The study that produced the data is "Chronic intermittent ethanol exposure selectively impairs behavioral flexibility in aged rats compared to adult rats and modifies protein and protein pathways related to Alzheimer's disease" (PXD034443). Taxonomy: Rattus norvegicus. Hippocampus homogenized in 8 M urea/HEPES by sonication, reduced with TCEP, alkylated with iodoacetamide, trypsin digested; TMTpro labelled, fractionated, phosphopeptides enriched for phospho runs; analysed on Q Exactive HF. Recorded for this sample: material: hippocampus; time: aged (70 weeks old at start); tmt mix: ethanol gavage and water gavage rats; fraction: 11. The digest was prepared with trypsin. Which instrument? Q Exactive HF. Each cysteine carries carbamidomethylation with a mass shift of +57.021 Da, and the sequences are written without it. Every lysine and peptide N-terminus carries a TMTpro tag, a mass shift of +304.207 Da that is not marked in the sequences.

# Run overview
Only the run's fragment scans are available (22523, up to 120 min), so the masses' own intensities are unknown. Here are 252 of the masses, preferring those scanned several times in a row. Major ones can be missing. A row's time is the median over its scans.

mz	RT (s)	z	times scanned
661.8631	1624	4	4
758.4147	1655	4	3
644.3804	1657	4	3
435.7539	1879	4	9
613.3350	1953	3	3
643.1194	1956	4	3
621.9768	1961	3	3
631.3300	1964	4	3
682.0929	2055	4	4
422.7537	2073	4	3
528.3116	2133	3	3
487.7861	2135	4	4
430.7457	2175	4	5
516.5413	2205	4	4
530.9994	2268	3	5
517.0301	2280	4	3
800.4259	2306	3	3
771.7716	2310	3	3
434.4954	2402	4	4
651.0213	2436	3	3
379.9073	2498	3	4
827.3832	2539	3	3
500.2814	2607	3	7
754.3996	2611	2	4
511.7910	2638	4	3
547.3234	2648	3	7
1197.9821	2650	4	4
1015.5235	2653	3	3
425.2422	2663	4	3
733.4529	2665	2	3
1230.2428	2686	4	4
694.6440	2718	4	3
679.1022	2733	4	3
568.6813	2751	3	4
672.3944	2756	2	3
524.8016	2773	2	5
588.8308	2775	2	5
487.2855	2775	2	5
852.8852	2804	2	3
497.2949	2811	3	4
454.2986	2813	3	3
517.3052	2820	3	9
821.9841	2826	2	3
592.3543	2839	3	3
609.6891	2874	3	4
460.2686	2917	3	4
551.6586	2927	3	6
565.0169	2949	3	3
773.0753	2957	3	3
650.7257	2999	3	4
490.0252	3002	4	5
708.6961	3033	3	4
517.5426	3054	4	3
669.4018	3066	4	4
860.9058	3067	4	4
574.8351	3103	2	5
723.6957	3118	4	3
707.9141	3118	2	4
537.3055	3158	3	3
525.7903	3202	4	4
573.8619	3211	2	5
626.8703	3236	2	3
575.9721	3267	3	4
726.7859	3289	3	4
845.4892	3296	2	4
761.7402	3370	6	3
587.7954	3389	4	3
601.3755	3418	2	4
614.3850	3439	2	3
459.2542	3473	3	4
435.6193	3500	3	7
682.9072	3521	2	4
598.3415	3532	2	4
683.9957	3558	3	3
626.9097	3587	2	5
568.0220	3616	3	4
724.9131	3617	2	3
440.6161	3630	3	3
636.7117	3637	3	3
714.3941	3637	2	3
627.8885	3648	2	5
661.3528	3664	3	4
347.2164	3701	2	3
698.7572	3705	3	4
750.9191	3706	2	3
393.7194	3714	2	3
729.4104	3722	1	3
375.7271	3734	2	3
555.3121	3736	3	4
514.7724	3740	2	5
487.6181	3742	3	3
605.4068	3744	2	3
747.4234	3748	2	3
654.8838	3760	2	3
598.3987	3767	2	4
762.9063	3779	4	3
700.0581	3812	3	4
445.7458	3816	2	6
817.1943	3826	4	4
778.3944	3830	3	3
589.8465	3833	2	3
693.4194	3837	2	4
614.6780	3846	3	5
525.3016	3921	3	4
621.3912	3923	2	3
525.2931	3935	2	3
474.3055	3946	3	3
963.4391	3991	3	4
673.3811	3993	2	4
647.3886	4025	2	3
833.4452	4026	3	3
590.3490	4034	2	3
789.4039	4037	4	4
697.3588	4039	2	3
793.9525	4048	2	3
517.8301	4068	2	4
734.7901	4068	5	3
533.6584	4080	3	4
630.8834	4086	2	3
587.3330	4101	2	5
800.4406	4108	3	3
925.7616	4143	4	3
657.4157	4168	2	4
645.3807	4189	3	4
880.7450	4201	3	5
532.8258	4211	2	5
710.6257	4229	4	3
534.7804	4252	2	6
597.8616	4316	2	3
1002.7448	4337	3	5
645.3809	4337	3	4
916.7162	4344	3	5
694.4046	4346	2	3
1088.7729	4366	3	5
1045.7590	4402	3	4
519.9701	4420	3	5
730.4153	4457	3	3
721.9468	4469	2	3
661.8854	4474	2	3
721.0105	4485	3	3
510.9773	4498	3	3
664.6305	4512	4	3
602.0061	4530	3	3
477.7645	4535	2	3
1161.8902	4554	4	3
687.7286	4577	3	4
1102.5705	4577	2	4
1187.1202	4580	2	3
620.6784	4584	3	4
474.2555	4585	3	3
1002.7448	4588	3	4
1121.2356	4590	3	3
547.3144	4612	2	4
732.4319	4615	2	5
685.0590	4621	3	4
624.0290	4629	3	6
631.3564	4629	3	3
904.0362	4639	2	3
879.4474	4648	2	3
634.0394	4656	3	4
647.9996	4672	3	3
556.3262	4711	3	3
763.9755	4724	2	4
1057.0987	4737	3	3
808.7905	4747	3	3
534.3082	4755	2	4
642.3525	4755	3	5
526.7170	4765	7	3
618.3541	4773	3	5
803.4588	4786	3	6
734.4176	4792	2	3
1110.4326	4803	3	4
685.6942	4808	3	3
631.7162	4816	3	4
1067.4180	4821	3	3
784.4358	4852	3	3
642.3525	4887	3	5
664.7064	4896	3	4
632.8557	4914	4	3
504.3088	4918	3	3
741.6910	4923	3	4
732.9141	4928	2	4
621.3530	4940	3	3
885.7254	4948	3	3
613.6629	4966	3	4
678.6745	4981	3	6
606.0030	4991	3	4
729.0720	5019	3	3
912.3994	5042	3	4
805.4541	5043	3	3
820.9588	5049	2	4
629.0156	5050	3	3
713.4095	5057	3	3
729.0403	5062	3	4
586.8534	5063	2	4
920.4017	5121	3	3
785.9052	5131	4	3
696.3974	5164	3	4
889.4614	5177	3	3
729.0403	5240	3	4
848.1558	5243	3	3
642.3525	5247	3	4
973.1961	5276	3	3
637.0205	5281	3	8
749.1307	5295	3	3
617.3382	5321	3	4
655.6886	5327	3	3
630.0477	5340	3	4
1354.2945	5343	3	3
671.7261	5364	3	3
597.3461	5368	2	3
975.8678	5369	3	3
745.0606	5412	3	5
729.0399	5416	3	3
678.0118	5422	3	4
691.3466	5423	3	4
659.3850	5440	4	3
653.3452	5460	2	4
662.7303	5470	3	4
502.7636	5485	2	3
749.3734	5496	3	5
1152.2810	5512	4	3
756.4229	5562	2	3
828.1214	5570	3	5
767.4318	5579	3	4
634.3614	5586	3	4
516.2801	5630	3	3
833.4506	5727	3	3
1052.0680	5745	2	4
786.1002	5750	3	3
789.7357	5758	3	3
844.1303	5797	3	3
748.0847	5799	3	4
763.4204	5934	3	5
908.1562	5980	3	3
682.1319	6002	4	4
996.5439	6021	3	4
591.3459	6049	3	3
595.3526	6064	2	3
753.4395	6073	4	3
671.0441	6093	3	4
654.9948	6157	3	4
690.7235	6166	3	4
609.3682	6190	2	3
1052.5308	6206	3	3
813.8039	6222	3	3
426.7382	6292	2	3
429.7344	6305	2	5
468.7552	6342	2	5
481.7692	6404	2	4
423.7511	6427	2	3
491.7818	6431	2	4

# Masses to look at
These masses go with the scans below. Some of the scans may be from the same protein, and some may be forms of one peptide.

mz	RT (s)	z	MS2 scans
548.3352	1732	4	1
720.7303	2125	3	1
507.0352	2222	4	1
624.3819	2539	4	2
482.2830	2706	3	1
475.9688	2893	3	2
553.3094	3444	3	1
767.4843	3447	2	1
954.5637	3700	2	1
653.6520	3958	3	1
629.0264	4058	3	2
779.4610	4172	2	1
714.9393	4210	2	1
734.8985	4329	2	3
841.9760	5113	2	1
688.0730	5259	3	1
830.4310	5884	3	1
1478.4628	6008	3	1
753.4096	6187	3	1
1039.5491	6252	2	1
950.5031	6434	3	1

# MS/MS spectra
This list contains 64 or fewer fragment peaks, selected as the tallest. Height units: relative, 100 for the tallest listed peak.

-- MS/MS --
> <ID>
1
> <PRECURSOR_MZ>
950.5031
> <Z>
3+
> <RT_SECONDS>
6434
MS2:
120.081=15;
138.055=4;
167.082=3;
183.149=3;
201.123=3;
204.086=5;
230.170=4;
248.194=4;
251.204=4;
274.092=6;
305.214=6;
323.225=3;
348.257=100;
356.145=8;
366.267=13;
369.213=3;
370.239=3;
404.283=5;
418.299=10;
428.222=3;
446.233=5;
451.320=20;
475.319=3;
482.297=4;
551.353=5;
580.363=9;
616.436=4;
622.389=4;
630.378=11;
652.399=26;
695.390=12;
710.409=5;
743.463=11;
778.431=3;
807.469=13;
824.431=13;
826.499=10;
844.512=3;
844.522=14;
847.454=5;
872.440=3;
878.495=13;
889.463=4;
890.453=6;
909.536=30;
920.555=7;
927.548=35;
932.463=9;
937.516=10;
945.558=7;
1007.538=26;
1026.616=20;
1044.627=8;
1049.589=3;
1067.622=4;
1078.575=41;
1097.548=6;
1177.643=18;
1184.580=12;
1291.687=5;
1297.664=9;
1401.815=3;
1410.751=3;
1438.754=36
What it could be:
- VFTPEEAVNFILSCLEDEK with an M+1 precursor (confidence 0.99)
From: Integrin-linked kinase-associated serine/threonine phosphatase 2C (Ilkap, Q9Z1Z6)
Peak labels: y1 = 451.320; y2 = 580.363; y3 = 695.390; y4 = 824.431; y5 = 937.516; y6 = 1097.548; y7 = 1184.580; y8 = 1297.664; y9 = 1410.751; b1 = 404.283; b2 = 551.353; b3 = 652.399; b5 = 878.495; b6 = 1007.538; b7 = 1078.575; b8 = 1177.643; b9 = 1291.687; b10 = 1438.754; int(LS) = 201.123; int(PEE) = 356.145; immonium F = 120.081; tag ion = 305.214

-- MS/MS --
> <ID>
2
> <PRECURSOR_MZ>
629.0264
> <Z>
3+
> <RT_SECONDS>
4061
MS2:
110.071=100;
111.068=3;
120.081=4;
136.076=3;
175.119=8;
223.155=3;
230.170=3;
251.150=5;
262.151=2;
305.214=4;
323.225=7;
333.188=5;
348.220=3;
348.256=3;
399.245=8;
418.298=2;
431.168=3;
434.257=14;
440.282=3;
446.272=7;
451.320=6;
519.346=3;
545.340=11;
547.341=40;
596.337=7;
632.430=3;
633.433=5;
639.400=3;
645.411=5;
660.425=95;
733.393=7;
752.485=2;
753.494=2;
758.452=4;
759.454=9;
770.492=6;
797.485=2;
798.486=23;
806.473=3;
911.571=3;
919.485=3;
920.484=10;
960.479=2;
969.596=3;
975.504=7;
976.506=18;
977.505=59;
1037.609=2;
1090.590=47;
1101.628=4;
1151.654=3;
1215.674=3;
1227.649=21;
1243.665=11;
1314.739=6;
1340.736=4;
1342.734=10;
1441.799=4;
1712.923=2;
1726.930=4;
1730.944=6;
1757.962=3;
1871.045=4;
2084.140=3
What it could be:
- ELLHLGCNVVIASR (confidence 0.99)
From: Peroxisomal trans-2-enoyl-CoA reductase (Pecr, Q9WVK3)
Peak labels: y1 = 175.119; y2 = 262.151; y3 = 333.188; y4 = 446.272; y5 = 545.340; y7 = 758.452; y9 = 975.504; b1 = 434.257; b2 = 547.341; b3 = 660.425; b4 = 797.485; b4^2+ = 399.245; b9 = 1340.736; a2 = 519.346; a3 = 632.430; int(LH-28) = 223.155; int(LH) = 251.150; int(GCNV) = 431.168; immonium H = 110.071; tag ion = 305.214

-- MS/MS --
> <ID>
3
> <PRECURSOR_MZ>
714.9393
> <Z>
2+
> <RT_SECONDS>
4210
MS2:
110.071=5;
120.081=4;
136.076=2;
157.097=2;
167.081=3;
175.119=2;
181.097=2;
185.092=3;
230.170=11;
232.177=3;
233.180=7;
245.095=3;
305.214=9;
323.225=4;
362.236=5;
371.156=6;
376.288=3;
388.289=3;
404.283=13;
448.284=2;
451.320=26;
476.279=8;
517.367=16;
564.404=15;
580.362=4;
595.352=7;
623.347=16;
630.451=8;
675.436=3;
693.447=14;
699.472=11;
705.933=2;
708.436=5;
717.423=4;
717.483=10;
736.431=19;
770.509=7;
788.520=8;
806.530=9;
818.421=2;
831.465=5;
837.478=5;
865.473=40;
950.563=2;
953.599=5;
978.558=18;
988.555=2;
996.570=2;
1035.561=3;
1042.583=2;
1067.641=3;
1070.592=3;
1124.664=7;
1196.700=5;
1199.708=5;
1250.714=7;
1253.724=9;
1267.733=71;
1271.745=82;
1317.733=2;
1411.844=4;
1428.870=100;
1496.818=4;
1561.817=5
What it could be:
- GNFLEIK (confidence 0.99)
From: Chromodomain-helicase-DNA-binding protein 4 (Chd4, E9PU01)
Peak labels: y1 = 451.320; y2 = 564.404; y3 = 693.447; y4 = 806.530; y5 = 953.599; y6 = 1067.641; b1 = 362.236; b2 = 476.279; b3 = 623.347; b4 = 736.431; b5 = 865.473; b6 = 978.558; y3-18 = 675.436; y4-18 = 788.520; a2 = 448.284; a3 = 595.352; a4 = 708.436; a5 = 837.478; a6 = 950.563; precursor-18^2+ = 705.933; precursor = 1428.870; immonium F = 120.081; tag ion = 305.214

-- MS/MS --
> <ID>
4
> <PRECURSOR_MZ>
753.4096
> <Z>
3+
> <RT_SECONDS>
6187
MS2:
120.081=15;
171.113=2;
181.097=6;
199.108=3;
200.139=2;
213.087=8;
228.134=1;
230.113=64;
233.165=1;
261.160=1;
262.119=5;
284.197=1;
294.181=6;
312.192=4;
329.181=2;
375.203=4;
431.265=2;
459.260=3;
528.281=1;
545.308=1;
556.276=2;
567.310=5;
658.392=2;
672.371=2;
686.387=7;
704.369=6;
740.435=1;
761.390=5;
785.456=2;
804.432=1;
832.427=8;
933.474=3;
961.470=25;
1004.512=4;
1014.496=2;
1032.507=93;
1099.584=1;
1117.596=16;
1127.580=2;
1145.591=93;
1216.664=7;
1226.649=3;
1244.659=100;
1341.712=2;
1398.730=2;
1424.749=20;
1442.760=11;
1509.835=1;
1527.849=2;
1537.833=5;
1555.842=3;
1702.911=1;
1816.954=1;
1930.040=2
What it could be:
- FDHGAEAIVPTLFNLVPN (confidence 0.99)
From: CLIP-associating protein 2 (Clasp2, Q99JD4)
Peak labels: y2 = 230.113; y3 = 329.181; b2 = 567.310; b3 = 704.369; b4 = 761.390; b5 = 832.427; b6 = 961.470; b7 = 1032.507; b8 = 1145.591; b9 = 1244.659; b10 = 1341.712; b11 = 1442.760; b12 = 1555.842; b13 = 1702.911; b14 = 1816.954; b15 = 1930.040; y2-17 = 213.087; b7-18 = 1014.496; b8-18 = 1127.580; b9-18 = 1226.649; b11-18 = 1424.749; b12-18 = 1537.833; a5 = 804.432; a6 = 933.474; a7 = 1004.512; a8 = 1117.596; a9 = 1216.664; a12 = 1527.849; int(PT-28) = 171.113; int(PT-18) = 181.097; int(PT) = 199.108; int(NL-28) = 200.139; int(NL) = 228.134; int(LF-28) = 233.165; int(LF) = 261.160; int(FN) = 262.119; int(AIV) = 284.197; int(PTL-18) = 294.181; int(PTL) = 312.192; int(LFN) = 375.203; int(PTLF) = 459.260; int(PTLFNL) = 686.387; immonium F = 120.081

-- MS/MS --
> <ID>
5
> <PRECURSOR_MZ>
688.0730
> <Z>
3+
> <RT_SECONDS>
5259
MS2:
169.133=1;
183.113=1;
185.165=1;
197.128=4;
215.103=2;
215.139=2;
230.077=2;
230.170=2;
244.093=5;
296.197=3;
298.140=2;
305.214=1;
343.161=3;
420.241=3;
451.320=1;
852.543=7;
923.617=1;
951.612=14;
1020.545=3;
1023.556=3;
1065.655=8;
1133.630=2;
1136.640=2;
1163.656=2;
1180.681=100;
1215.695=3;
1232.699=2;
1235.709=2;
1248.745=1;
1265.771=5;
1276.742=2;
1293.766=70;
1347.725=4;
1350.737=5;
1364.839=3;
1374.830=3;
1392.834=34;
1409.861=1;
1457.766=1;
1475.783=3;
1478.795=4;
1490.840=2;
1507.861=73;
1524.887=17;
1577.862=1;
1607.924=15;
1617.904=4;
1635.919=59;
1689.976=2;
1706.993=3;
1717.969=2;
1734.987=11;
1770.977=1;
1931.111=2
What it could be: no peptide assigned

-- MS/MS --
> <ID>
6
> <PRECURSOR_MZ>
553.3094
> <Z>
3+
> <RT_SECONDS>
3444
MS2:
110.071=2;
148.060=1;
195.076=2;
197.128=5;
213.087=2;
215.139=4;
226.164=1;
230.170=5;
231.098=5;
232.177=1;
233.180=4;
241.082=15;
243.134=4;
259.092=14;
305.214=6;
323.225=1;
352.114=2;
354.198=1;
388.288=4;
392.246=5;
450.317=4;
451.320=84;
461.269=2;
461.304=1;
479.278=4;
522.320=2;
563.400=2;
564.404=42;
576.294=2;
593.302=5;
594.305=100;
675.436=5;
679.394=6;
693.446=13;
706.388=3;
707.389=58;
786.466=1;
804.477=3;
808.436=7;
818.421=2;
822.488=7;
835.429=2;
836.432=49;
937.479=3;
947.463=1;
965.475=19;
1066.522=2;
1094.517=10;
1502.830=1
What it could be:
- SSDLEEELK (confidence 0.99)
From: Tropomyosin alpha-4 chain (Tpm4, P09495)
Peak labels: y1 = 451.320; y1^2+ = 226.164; y2 = 564.404; y3 = 693.446; y4 = 822.488; b1 = 392.246; b2 = 479.278; b3 = 594.305; b4 = 707.389; b5 = 836.432; b6 = 965.475; b7 = 1094.517; y3-18 = 675.436; y4-18 = 804.477; b2-18 = 461.269; b3-18 = 576.294; b5-18 = 818.421; b6-18 = 947.463; a4 = 679.394; a5 = 808.436; a6 = 937.479; a7 = 1066.522; int(LE-28) = 215.139; int(EE-28) = 231.098; int(EE-18) = 241.082; int(LE) = 243.134; int(EE) = 259.092; tag ion = 305.214

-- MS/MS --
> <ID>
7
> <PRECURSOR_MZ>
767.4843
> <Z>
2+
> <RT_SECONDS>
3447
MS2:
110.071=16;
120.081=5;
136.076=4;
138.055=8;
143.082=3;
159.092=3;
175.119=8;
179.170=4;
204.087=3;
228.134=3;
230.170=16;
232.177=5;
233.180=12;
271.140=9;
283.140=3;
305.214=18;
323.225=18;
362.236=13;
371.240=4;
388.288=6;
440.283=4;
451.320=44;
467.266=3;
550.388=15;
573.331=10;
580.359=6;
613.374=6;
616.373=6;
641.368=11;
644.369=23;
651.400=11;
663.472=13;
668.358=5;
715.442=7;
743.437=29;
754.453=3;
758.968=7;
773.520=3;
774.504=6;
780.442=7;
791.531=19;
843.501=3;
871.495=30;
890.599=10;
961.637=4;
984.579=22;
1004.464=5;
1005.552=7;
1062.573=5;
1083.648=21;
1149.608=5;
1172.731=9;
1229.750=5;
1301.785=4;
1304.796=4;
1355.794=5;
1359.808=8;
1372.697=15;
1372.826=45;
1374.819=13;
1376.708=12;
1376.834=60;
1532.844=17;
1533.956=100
What it could be:
- GPNAVQLVK (confidence 0.99)
From: E3 ubiquitin-protein ligase HUWE1 (Huwe1, P51593)
Peak labels: y1 = 451.320; y2 = 550.388; y3 = 663.472; y4 = 791.531; y5 = 890.599; y6 = 961.637; y8 = 1172.731; b1 = 362.236; b3 = 573.331; b4 = 644.369; b5 = 743.437; b6 = 871.495; b7 = 984.579; b8 = 1083.648; y4-18 = 773.520; y4-17 = 774.504; a4 = 616.373; a5 = 715.442; a6 = 843.501; precursor-17^2+ = 758.968; precursor = 1533.956; int(PNA) = 283.140; int(VQLV) = 440.283; tag ion = 305.214

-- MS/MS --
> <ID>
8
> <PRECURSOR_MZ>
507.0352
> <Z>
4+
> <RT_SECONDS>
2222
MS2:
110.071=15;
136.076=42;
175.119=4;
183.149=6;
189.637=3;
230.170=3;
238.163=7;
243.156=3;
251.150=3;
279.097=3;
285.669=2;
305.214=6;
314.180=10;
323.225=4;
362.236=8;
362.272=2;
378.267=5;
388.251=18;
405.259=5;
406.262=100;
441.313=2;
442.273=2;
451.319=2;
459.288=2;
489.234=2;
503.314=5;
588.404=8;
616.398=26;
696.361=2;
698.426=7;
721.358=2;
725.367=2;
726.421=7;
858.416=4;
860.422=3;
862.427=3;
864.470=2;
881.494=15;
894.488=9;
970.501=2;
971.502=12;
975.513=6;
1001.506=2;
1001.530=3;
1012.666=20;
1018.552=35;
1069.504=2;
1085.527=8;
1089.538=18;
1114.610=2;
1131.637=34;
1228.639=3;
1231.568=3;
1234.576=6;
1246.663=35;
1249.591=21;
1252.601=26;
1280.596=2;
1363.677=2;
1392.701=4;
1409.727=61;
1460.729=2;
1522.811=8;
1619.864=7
What it could be:
- TPIYDLHCNKR (confidence 0.99)
From: BCAS3 microtubule associated cell migration factor (Bcas3, A0A8I6GK77)
Peak labels: y1 = 175.119; y4 = 881.494; y5 = 1018.552; y6 = 1131.637; y7 = 1246.663; y8 = 1409.727; y9 = 1522.811; y10 = 1619.864; b1 = 406.262; b2 = 503.314; b3 = 616.398; b5 = 894.488; y4-17 = 864.470; y5-17 = 1001.530; y6-17 = 1114.610; y8-17 = 1392.701; y8-18^2+ = 696.361; a1 = 378.267; a3 = 588.404; int(LH) = 251.150; int(YD) = 279.097; int(PIYD) = 489.234; immonium H = 110.071; immonium Y = 136.076; tag ion = 305.214

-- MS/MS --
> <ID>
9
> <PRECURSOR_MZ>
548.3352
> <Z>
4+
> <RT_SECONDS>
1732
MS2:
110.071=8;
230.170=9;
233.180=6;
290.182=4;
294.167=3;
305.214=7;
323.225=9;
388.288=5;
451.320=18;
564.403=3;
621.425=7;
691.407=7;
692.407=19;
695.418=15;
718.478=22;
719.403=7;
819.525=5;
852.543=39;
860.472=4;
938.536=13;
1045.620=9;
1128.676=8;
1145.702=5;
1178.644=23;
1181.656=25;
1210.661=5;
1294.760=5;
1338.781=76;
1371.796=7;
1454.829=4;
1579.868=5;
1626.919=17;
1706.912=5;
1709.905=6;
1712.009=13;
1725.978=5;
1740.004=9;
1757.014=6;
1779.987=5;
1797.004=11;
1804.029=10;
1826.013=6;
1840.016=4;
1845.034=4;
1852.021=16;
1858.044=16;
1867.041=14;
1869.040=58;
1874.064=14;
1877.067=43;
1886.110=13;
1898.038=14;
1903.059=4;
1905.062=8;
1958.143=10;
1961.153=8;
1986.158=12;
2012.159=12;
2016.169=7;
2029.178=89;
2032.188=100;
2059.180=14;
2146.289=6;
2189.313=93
What it could be:
- KDHRPETPGIK (confidence 0.99)
From: Pleckstrin and Sec7 domain containing 3 (Psd3, A0A8I5Y8H6)
Peak labels: y1 = 451.320; y2 = 564.403; y3 = 621.425; y4 = 718.478; y5 = 819.525; y7 = 1045.620; y9 = 1338.781; b2 = 852.543; b4 = 1145.702; b6 = 1371.796; b9 = 1626.919; b10 = 1740.004; b4-17 = 1128.676; b7-18 = 1454.829; a10 = 1712.009; immonium H = 110.071; tag ion = 305.214

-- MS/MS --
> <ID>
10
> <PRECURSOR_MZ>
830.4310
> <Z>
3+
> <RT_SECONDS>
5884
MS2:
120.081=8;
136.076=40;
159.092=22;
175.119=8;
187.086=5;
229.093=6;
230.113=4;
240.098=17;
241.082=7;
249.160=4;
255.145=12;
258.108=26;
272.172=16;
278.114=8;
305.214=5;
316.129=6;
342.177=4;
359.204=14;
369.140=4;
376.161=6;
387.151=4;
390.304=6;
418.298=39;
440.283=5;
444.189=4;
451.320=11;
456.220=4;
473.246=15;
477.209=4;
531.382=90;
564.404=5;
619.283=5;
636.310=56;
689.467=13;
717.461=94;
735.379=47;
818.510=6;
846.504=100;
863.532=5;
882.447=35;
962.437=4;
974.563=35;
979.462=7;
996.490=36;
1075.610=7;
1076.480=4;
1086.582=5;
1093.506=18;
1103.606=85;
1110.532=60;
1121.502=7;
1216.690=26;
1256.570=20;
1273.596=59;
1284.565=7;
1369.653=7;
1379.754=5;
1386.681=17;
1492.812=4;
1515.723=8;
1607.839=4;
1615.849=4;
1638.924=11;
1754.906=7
What it could be:
- LLWEQELYNNFVYNSPR (confidence 0.99)
From: Actin nucleation-promoting factor WASL (Wasl, O08816)
Peak labels: y1 = 175.119; y2 = 272.172; y3 = 359.204; y4 = 473.246; y5 = 636.310; y6 = 735.379; y7 = 882.447; y8 = 996.490; y9 = 1110.532; y10 = 1273.596; y11 = 1386.681; y12 = 1515.723; b1 = 418.298; b2 = 531.382; b3 = 717.461; b4 = 846.504; b5 = 974.563; b6 = 1103.606; b7 = 1216.690; b8 = 1379.754; b10 = 1607.839; b11 = 1754.906; y2-17 = 255.145; y3-17 = 342.177; y4-17 = 456.220; y5-17 = 619.283; y8-17 = 979.462; y9-17 = 1093.506; y10-17 = 1256.570; y11-17 = 1369.653; b6-17 = 1086.582; a1 = 390.304; a3 = 689.467; a4 = 818.510; a6 = 1075.610; int(NN) = 229.093; int(EQ-28) = 230.113; int(EQ-18) = 240.098; int(EQ) = 258.108; int(YN) = 278.114; int(WE) = 316.129; int(EQE-18) = 369.140; int(NNF) = 376.161; int(EQE) = 387.151; int(WEQ) = 444.189; immonium F = 120.081; immonium Y = 136.076; immonium W = 159.092; tag ion = 305.214

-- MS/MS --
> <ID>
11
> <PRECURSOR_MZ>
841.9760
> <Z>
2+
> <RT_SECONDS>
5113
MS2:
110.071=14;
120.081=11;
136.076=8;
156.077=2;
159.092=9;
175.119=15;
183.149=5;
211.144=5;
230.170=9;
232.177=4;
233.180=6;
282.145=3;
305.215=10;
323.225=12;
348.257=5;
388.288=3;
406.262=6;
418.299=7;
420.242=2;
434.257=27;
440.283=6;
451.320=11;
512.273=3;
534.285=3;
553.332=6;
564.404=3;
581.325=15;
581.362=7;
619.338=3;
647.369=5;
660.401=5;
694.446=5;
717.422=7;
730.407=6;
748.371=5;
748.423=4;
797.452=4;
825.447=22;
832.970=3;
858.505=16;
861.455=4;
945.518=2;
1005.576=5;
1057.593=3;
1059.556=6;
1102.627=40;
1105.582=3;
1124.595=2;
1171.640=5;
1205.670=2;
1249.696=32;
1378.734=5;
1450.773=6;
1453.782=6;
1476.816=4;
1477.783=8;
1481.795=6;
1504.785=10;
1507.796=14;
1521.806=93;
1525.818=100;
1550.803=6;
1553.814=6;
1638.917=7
What it could be:
- EFPFPTTITAVR (confidence 0.99)
From: Unc-79 homolog, NALCN channel complex subunit (Unc79, A0A8I5ZNV0)
Peak labels: y1 = 175.119; y6 = 660.401; y8 = 858.505; y9 = 1005.576; y10 = 1102.627; y11 = 1249.696; b1 = 434.257; b2 = 581.325; b4 = 825.447; b7 = 1124.595; a1 = 406.262; a2 = 553.332; a4 = 797.452; precursor-18^2+ = 832.970; immonium F = 120.081; tag ion = 305.215

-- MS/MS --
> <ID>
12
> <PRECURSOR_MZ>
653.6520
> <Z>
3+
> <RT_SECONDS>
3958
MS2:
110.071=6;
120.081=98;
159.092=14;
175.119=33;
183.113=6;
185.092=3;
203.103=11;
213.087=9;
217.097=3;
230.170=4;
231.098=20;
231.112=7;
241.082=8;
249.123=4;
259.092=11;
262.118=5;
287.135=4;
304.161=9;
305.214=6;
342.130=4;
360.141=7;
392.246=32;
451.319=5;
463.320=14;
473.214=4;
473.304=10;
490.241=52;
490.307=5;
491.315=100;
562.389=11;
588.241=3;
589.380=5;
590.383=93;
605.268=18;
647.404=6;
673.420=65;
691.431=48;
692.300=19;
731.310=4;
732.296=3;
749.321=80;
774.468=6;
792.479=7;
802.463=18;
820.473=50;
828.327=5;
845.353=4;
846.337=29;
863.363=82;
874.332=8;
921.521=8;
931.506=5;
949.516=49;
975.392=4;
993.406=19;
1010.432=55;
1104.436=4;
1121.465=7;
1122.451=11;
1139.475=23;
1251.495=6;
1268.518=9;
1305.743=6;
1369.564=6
What it could be:
- SVVTEEFNGSDWER (confidence 0.99)
From: Centromere protein V (Cenpv, D4A9A3)
Peak labels: y1 = 175.119; y2 = 304.161; y3 = 490.241; y4 = 605.268; y5 = 692.300; y6 = 749.321; y7 = 863.363; y8 = 1010.432; y9 = 1139.475; y10 = 1268.518; y11 = 1369.564; b1 = 392.246; b2 = 491.315; b3 = 590.383; b4 = 691.431; b5 = 820.473; b6 = 949.516; y2-17 = 287.135; y3-17 = 473.214; y4-17 = 588.241; y6-18 = 731.310; y6-17 = 732.296; y7-18 = 845.353; y7-17 = 846.337; y8-17 = 993.406; y9-18 = 1121.465; y9-17 = 1122.451; y10-17 = 1251.495; b2-18 = 473.304; b4-18 = 673.420; b5-18 = 802.463; b6-18 = 931.506; a2 = 463.320; a3 = 562.389; a5 = 792.479; a6 = 921.521; int(TE-28) = 203.103; int(TE-18) = 213.087; int(TE) = 231.098; int(EE-18) = 241.082; int(EE) = 259.092; int(FN) = 262.118; int(TEE-18) = 342.130; int(TEE) = 360.141; immonium F = 120.081; immonium W = 159.092; tag ion = 305.214

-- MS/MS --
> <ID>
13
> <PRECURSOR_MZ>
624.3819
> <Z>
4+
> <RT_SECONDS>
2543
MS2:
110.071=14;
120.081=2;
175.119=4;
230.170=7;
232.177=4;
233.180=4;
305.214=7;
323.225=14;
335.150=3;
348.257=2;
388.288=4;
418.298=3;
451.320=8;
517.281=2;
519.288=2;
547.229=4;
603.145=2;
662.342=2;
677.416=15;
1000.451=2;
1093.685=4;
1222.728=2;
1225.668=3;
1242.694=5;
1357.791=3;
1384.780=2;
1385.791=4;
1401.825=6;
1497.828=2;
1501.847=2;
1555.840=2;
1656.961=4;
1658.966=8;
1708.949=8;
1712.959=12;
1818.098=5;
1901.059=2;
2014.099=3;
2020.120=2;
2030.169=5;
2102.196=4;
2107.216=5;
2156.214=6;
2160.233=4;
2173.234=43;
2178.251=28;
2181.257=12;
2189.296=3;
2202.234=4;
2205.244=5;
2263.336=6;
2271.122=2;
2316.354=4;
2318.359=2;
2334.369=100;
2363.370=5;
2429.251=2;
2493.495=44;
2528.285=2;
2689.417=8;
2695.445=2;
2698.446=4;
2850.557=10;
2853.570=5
What it could be:
- LQKDEYKPEK (confidence 0.85)
- none of these (confidence 0.15)
From: Pleckstrin and Sec7 domain containing 3 (Psd3, A0A8I5Y8H6)
Peak labels: y1 = 451.320; y3 = 677.416; y6 = 1401.825; b1 = 418.298; b4 = 1093.685; b5 = 1222.728; b6 = 1385.791; b7 = 1818.098; a6 = 1357.791; tag ion = 305.214

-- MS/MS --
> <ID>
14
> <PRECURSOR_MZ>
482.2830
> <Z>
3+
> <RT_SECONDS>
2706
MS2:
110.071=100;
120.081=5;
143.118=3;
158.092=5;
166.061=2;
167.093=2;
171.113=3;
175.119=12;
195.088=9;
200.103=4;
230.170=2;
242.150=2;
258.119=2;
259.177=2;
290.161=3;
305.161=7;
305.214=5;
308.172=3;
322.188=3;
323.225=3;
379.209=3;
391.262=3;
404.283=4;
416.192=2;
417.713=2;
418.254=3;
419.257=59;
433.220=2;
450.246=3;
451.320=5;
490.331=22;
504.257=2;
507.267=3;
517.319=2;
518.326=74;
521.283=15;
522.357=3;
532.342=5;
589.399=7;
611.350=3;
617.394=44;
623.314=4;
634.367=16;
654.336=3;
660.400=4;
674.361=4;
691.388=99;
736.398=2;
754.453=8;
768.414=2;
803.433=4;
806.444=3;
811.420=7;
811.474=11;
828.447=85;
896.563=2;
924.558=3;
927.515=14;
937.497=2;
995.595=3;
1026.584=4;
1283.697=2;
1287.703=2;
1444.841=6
What it could be:
- NVVHGLAQFR (confidence 0.99)
From: DENN domain containing 4C (Dennd4c, A0ABK0L1E9)
Peak labels: y1 = 175.119; y2 = 322.188; y3 = 450.246; y4 = 521.283; y5 = 634.367; y6 = 691.388; y7 = 828.447; y8 = 927.515; y9 = 1026.584; b1 = 419.257; b2 = 518.326; b3 = 617.394; b4 = 754.453; b5 = 811.474; b6 = 924.558; b7 = 995.595; y1-17 = 158.092; y2-17 = 305.161; y3-17 = 433.220; y4-17 = 504.257; y6-17 = 674.361; y7-17 = 811.420; a1 = 391.262; a2 = 490.331; a3 = 589.399; a6 = 896.563; precursor = 1444.841; int(GL-28) = 143.118; int(HG-28) = 167.093; int(GL) = 171.113; int(HG) = 195.088; int(AQ) = 200.103; int(GLA) = 242.150; int(HGL) = 308.172; int(HGLA) = 379.209; immonium H = 110.071; immonium F = 120.081; tag ion = 305.214

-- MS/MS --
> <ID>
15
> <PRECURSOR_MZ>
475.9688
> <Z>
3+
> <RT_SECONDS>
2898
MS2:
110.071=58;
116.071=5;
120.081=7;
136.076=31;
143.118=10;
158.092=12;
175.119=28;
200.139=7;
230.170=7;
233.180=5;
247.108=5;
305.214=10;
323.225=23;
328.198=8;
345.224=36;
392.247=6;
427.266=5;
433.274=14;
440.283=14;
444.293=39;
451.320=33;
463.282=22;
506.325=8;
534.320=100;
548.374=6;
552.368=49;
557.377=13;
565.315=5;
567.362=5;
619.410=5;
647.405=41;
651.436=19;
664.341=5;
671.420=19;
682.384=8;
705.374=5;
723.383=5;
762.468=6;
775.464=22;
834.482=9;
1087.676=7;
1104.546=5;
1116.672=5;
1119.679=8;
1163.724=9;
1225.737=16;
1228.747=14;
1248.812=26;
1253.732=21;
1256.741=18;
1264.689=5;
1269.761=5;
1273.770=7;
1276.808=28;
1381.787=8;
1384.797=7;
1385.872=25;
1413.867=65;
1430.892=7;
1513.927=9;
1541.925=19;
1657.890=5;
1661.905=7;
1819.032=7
What it could be:
- SAALQVTK (confidence 0.99)
From: Papillary renal cell carcinoma (Translocation-associated) (Predicted) (Prcc, A0A9K3Y8G4)
Peak labels: y1 = 451.320; y2 = 552.368; y3 = 651.436; b1 = 392.247; b2 = 463.282; b3 = 534.320; b4 = 647.405; b5 = 775.464; y4-17 = 762.468; a3 = 506.325; a4 = 619.410; tag ion = 305.214

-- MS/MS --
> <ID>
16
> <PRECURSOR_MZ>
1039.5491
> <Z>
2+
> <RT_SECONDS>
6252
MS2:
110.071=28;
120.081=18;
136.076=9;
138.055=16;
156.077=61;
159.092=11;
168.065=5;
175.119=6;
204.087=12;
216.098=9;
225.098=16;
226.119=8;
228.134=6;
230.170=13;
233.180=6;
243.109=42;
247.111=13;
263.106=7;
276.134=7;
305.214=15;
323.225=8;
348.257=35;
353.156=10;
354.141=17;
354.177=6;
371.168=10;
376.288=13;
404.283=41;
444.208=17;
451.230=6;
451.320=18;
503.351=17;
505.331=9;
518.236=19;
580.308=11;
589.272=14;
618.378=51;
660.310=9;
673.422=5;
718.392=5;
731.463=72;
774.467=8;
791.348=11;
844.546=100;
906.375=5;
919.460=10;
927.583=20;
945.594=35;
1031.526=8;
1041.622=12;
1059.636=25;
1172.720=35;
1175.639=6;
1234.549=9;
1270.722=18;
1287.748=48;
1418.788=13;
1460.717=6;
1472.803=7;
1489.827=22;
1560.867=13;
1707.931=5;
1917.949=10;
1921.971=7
What it could be:
- VVDLITNLDMAAFQSH (confidence 0.99)
From: E3 ubiquitin-protein ligase HUWE1 (Huwe1, P51593)
Peak labels: y1 = 156.077; y2 = 243.109; y3 = 371.168; y4 = 518.236; y5 = 589.272; y6 = 660.310; y7 = 791.348; y8 = 906.375; y11 = 1234.549; y13 = 1460.717; b1 = 404.283; b2 = 503.351; b3 = 618.378; b4 = 731.463; b5 = 844.546; b6 = 945.594; b7 = 1059.636; b8 = 1172.720; b9 = 1287.748; b10 = 1418.788; b11 = 1489.827; b12 = 1560.867; b13 = 1707.931; y2-18 = 225.098; y3-18 = 353.156; y3-17 = 354.141; b6-18 = 927.583; b7-18 = 1041.622; b9-17 = 1270.722; b11-17 = 1472.803; a1 = 376.288; int(TN) = 216.098; int(NL) = 228.134; int(FQ) = 276.134; int(TNLD) = 444.208; immonium H = 110.071; immonium F = 120.081; tag ion = 305.214

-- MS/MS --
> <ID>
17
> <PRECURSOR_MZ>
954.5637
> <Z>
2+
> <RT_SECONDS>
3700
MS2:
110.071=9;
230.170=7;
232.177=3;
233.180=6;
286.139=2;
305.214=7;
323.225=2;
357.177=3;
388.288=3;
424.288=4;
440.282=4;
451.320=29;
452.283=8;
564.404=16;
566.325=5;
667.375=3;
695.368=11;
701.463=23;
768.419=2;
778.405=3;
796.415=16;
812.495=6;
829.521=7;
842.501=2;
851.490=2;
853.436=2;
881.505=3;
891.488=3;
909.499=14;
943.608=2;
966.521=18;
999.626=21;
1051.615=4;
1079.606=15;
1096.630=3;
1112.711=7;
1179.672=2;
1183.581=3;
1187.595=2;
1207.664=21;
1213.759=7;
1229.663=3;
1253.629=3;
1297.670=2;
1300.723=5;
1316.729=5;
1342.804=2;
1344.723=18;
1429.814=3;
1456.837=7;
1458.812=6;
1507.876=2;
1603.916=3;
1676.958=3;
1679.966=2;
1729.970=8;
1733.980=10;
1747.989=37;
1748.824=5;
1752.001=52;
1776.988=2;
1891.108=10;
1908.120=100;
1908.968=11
What it could be:
- FNETIGLQHIK (confidence 0.99)
From: CDP-diacylglycerol--glycerol-3-phosphate 3-phosphatidyltransferase (Pgs1, A6HL41)
Peak labels: y1 = 451.320; y2 = 564.404; y3 = 701.463; y4 = 829.521; y6 = 999.626; y7 = 1112.711; y8 = 1213.759; y9 = 1342.804; y10 = 1456.837; b1 = 452.283; b2 = 566.325; b3 = 695.368; b4 = 796.415; b5 = 909.499; b6 = 966.521; b7 = 1079.606; b8 = 1207.664; b9 = 1344.723; y4-17 = 812.495; b4-18 = 778.405; b5-18 = 891.488; a1 = 424.288; a3 = 667.375; a4 = 768.419; a5 = 881.505; a7 = 1051.615; a8 = 1179.672; a9 = 1316.729; precursor = 1908.120; immonium H = 110.071; tag ion = 305.214

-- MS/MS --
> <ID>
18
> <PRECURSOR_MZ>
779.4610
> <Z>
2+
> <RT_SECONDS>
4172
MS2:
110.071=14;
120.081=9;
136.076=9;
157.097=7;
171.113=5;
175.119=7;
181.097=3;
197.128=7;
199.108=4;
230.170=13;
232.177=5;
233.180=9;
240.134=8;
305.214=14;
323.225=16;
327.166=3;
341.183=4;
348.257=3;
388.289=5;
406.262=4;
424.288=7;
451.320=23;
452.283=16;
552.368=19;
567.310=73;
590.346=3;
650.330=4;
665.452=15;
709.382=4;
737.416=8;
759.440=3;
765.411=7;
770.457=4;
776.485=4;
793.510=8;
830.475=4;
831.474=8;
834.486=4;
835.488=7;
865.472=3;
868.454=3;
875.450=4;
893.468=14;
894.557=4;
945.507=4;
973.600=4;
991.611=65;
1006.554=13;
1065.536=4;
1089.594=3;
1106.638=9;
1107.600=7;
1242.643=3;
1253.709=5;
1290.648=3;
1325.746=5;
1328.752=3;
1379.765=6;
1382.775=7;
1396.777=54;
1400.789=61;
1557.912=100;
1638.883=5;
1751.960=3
What it could be:
- FDPTQLTK (confidence 0.99)
From: SANT and BTB domain regulator of class switch recombination (Sanbr, A1A5R8)
Peak labels: y1 = 451.320; y2 = 552.368; y3 = 665.452; y4 = 793.510; y5 = 894.557; y6 = 991.611; y7 = 1106.638; b1 = 452.283; b2 = 567.310; b4 = 765.411; b5 = 893.468; b6 = 1006.554; b7 = 1107.600; y4-17 = 776.485; y6-18 = 973.600; b5-18 = 875.450; b7-18 = 1089.594; a1 = 424.288; a4 = 737.416; a5 = 865.472; precursor-18^2+ = 770.457; precursor = 1557.912; int(PT-28) = 171.113; int(PT-18) = 181.097; int(PT) = 199.108; int(PTQ) = 327.166; immonium F = 120.081; tag ion = 305.214

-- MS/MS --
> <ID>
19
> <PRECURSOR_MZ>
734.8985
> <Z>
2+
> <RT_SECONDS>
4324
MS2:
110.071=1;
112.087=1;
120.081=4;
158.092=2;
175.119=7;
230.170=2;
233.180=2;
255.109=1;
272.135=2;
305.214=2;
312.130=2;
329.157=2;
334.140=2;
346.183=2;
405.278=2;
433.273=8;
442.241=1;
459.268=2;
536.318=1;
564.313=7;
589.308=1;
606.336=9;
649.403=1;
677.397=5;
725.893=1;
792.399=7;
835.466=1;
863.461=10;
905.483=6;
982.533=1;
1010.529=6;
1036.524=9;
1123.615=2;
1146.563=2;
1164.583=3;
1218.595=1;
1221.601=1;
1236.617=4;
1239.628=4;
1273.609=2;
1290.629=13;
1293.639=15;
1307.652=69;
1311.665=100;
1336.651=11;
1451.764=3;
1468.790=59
What it could be:
- QMIGEFLGNR (confidence 0.99)
From: IQ motif and SEC7 domain-containing protein 1 (Iqsec1, A0A0G2JUG7)
Peak labels: y1 = 175.119; y3 = 346.183; y4 = 459.268; y5 = 606.336; y7 = 792.399; y8 = 905.483; y9 = 1036.524; b1 = 433.273; b2 = 564.313; b3 = 677.397; b5 = 863.461; b6 = 1010.529; b7 = 1123.615; y1-17 = 158.092; y2-17 = 272.135; y3-17 = 329.157; y4-17 = 442.241; y5-17 = 589.308; a1 = 405.278; a2 = 536.318; a3 = 649.403; a5 = 835.466; a6 = 982.533; precursor-18^2+ = 725.893; precursor = 1468.790; int(GEF) = 334.140; immonium R-17 = 112.087; immonium F = 120.081; tag ion = 305.214

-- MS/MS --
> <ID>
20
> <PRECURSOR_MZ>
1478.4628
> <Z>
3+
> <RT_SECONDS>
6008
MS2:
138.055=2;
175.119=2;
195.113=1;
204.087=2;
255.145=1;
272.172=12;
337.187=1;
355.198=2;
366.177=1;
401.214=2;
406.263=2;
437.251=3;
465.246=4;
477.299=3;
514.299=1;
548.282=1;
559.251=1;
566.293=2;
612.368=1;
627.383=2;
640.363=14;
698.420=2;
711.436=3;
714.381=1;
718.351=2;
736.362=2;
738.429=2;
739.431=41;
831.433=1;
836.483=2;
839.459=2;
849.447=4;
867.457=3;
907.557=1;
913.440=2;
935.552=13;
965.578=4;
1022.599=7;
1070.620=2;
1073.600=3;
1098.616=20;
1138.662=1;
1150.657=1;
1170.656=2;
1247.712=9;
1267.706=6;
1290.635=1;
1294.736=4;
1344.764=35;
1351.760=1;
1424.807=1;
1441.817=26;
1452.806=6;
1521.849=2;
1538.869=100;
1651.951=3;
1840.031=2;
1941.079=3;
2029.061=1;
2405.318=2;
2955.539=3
What it could be: no confident match

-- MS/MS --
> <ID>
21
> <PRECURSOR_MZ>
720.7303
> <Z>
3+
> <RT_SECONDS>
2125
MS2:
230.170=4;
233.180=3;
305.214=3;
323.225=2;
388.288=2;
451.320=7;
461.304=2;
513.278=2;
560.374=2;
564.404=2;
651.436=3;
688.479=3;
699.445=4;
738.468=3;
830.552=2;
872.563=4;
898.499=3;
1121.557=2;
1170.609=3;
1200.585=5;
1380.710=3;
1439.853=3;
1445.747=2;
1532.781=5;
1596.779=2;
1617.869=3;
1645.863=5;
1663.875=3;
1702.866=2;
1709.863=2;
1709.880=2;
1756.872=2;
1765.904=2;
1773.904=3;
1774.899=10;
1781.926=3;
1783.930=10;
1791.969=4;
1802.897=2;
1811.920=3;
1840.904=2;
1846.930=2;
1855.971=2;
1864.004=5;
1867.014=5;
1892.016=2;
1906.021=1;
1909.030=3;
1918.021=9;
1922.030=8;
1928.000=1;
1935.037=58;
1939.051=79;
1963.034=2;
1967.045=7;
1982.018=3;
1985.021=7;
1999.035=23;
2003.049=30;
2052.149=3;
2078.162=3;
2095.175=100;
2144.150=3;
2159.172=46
What it could be:
- GVVRPSM(+15.99)SQCSSLK (confidence 0.90)
From: IQ motif and SEC7 domain-containing protein 1 (Iqsec1, A0A0G2JUG7)
Peak labels: y1 = 451.320; y2 = 564.404; y3 = 651.436; y4 = 738.468; y5 = 898.499; b2 = 461.304; b3 = 560.374; b12 = 1596.779; b13 = 1709.863; y10-64 = 1380.710; y13-17 = 1781.926; b4-17 = 699.445; b11-64 = 1445.747; b12-64 = 1532.781; b13-64 = 1645.863; tag ion = 305.214

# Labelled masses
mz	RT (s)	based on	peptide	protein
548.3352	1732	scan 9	KDHRPETPGIK	Psd3
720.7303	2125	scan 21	GVVRPSM(+15.99)SQCSSLK	Iqsec1
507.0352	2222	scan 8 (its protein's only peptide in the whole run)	TPIYDLHCNKR	Bcas3 (rests on one peptide)
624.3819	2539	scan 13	LQKDEYKPEK	Psd3
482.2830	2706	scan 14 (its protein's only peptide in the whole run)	NVVHGLAQFR	Dennd4c (rests on one peptide)
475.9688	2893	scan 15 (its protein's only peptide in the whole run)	SAALQVTK	Prcc (rests on one peptide)
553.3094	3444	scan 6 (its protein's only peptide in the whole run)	SSDLEEELK	Tpm4 (rests on one peptide)
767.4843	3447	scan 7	GPNAVQLVK	Huwe1
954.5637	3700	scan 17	FNETIGLQHIK	Pgs1
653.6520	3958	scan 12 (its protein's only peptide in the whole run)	SVVTEEFNGSDWER	Cenpv (rests on one peptide)
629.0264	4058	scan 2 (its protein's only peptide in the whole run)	ELLHLGCNVVIASR	Pecr (rests on one peptide)
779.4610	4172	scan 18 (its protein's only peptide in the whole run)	FDPTQLTK	Sanbr (rests on one peptide)
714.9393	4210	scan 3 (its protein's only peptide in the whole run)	GNFLEIK	Chd4 (rests on one peptide)
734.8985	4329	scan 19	QMIGEFLGNR	Iqsec1
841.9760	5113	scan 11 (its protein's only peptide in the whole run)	EFPFPTTITAVR	Unc79 (rests on one peptide)
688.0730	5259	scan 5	not assigned	-
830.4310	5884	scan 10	LLWEQELYNNFVYNSPR	Wasl
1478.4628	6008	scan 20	not assigned	-
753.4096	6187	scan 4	FDHGAEAIVPTLFNLVPN	Clasp2
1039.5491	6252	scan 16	VVDLITNLDMAAFQSH	Huwe1
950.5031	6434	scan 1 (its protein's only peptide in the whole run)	VFTPEEAVNFILSCLEDEK with an M+1 precursor	Ilkap (rests on one peptide)

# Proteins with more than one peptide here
- Scans 7 and 16: 2 peptides of E3 ubiquitin-protein ligase HUWE1 (Huwe1, P51593). These scans cover residues 435-450 and 1994-2002 of its 4454 residues.
- Scans 9 and 13: 2 peptides of Pleckstrin and Sec7 domain containing 3 (Psd3, A0A8I5Y8H6). These scans cover residues 1074-1083 and 1282-1292 of its 1296 residues.
- Scans 19 and 21: 2 peptides of IQ motif and SEC7 domain-containing protein 1 (Iqsec1, A0A0G2JUG7). These scans cover residues 571-580 and 880-893 of its 962 residues.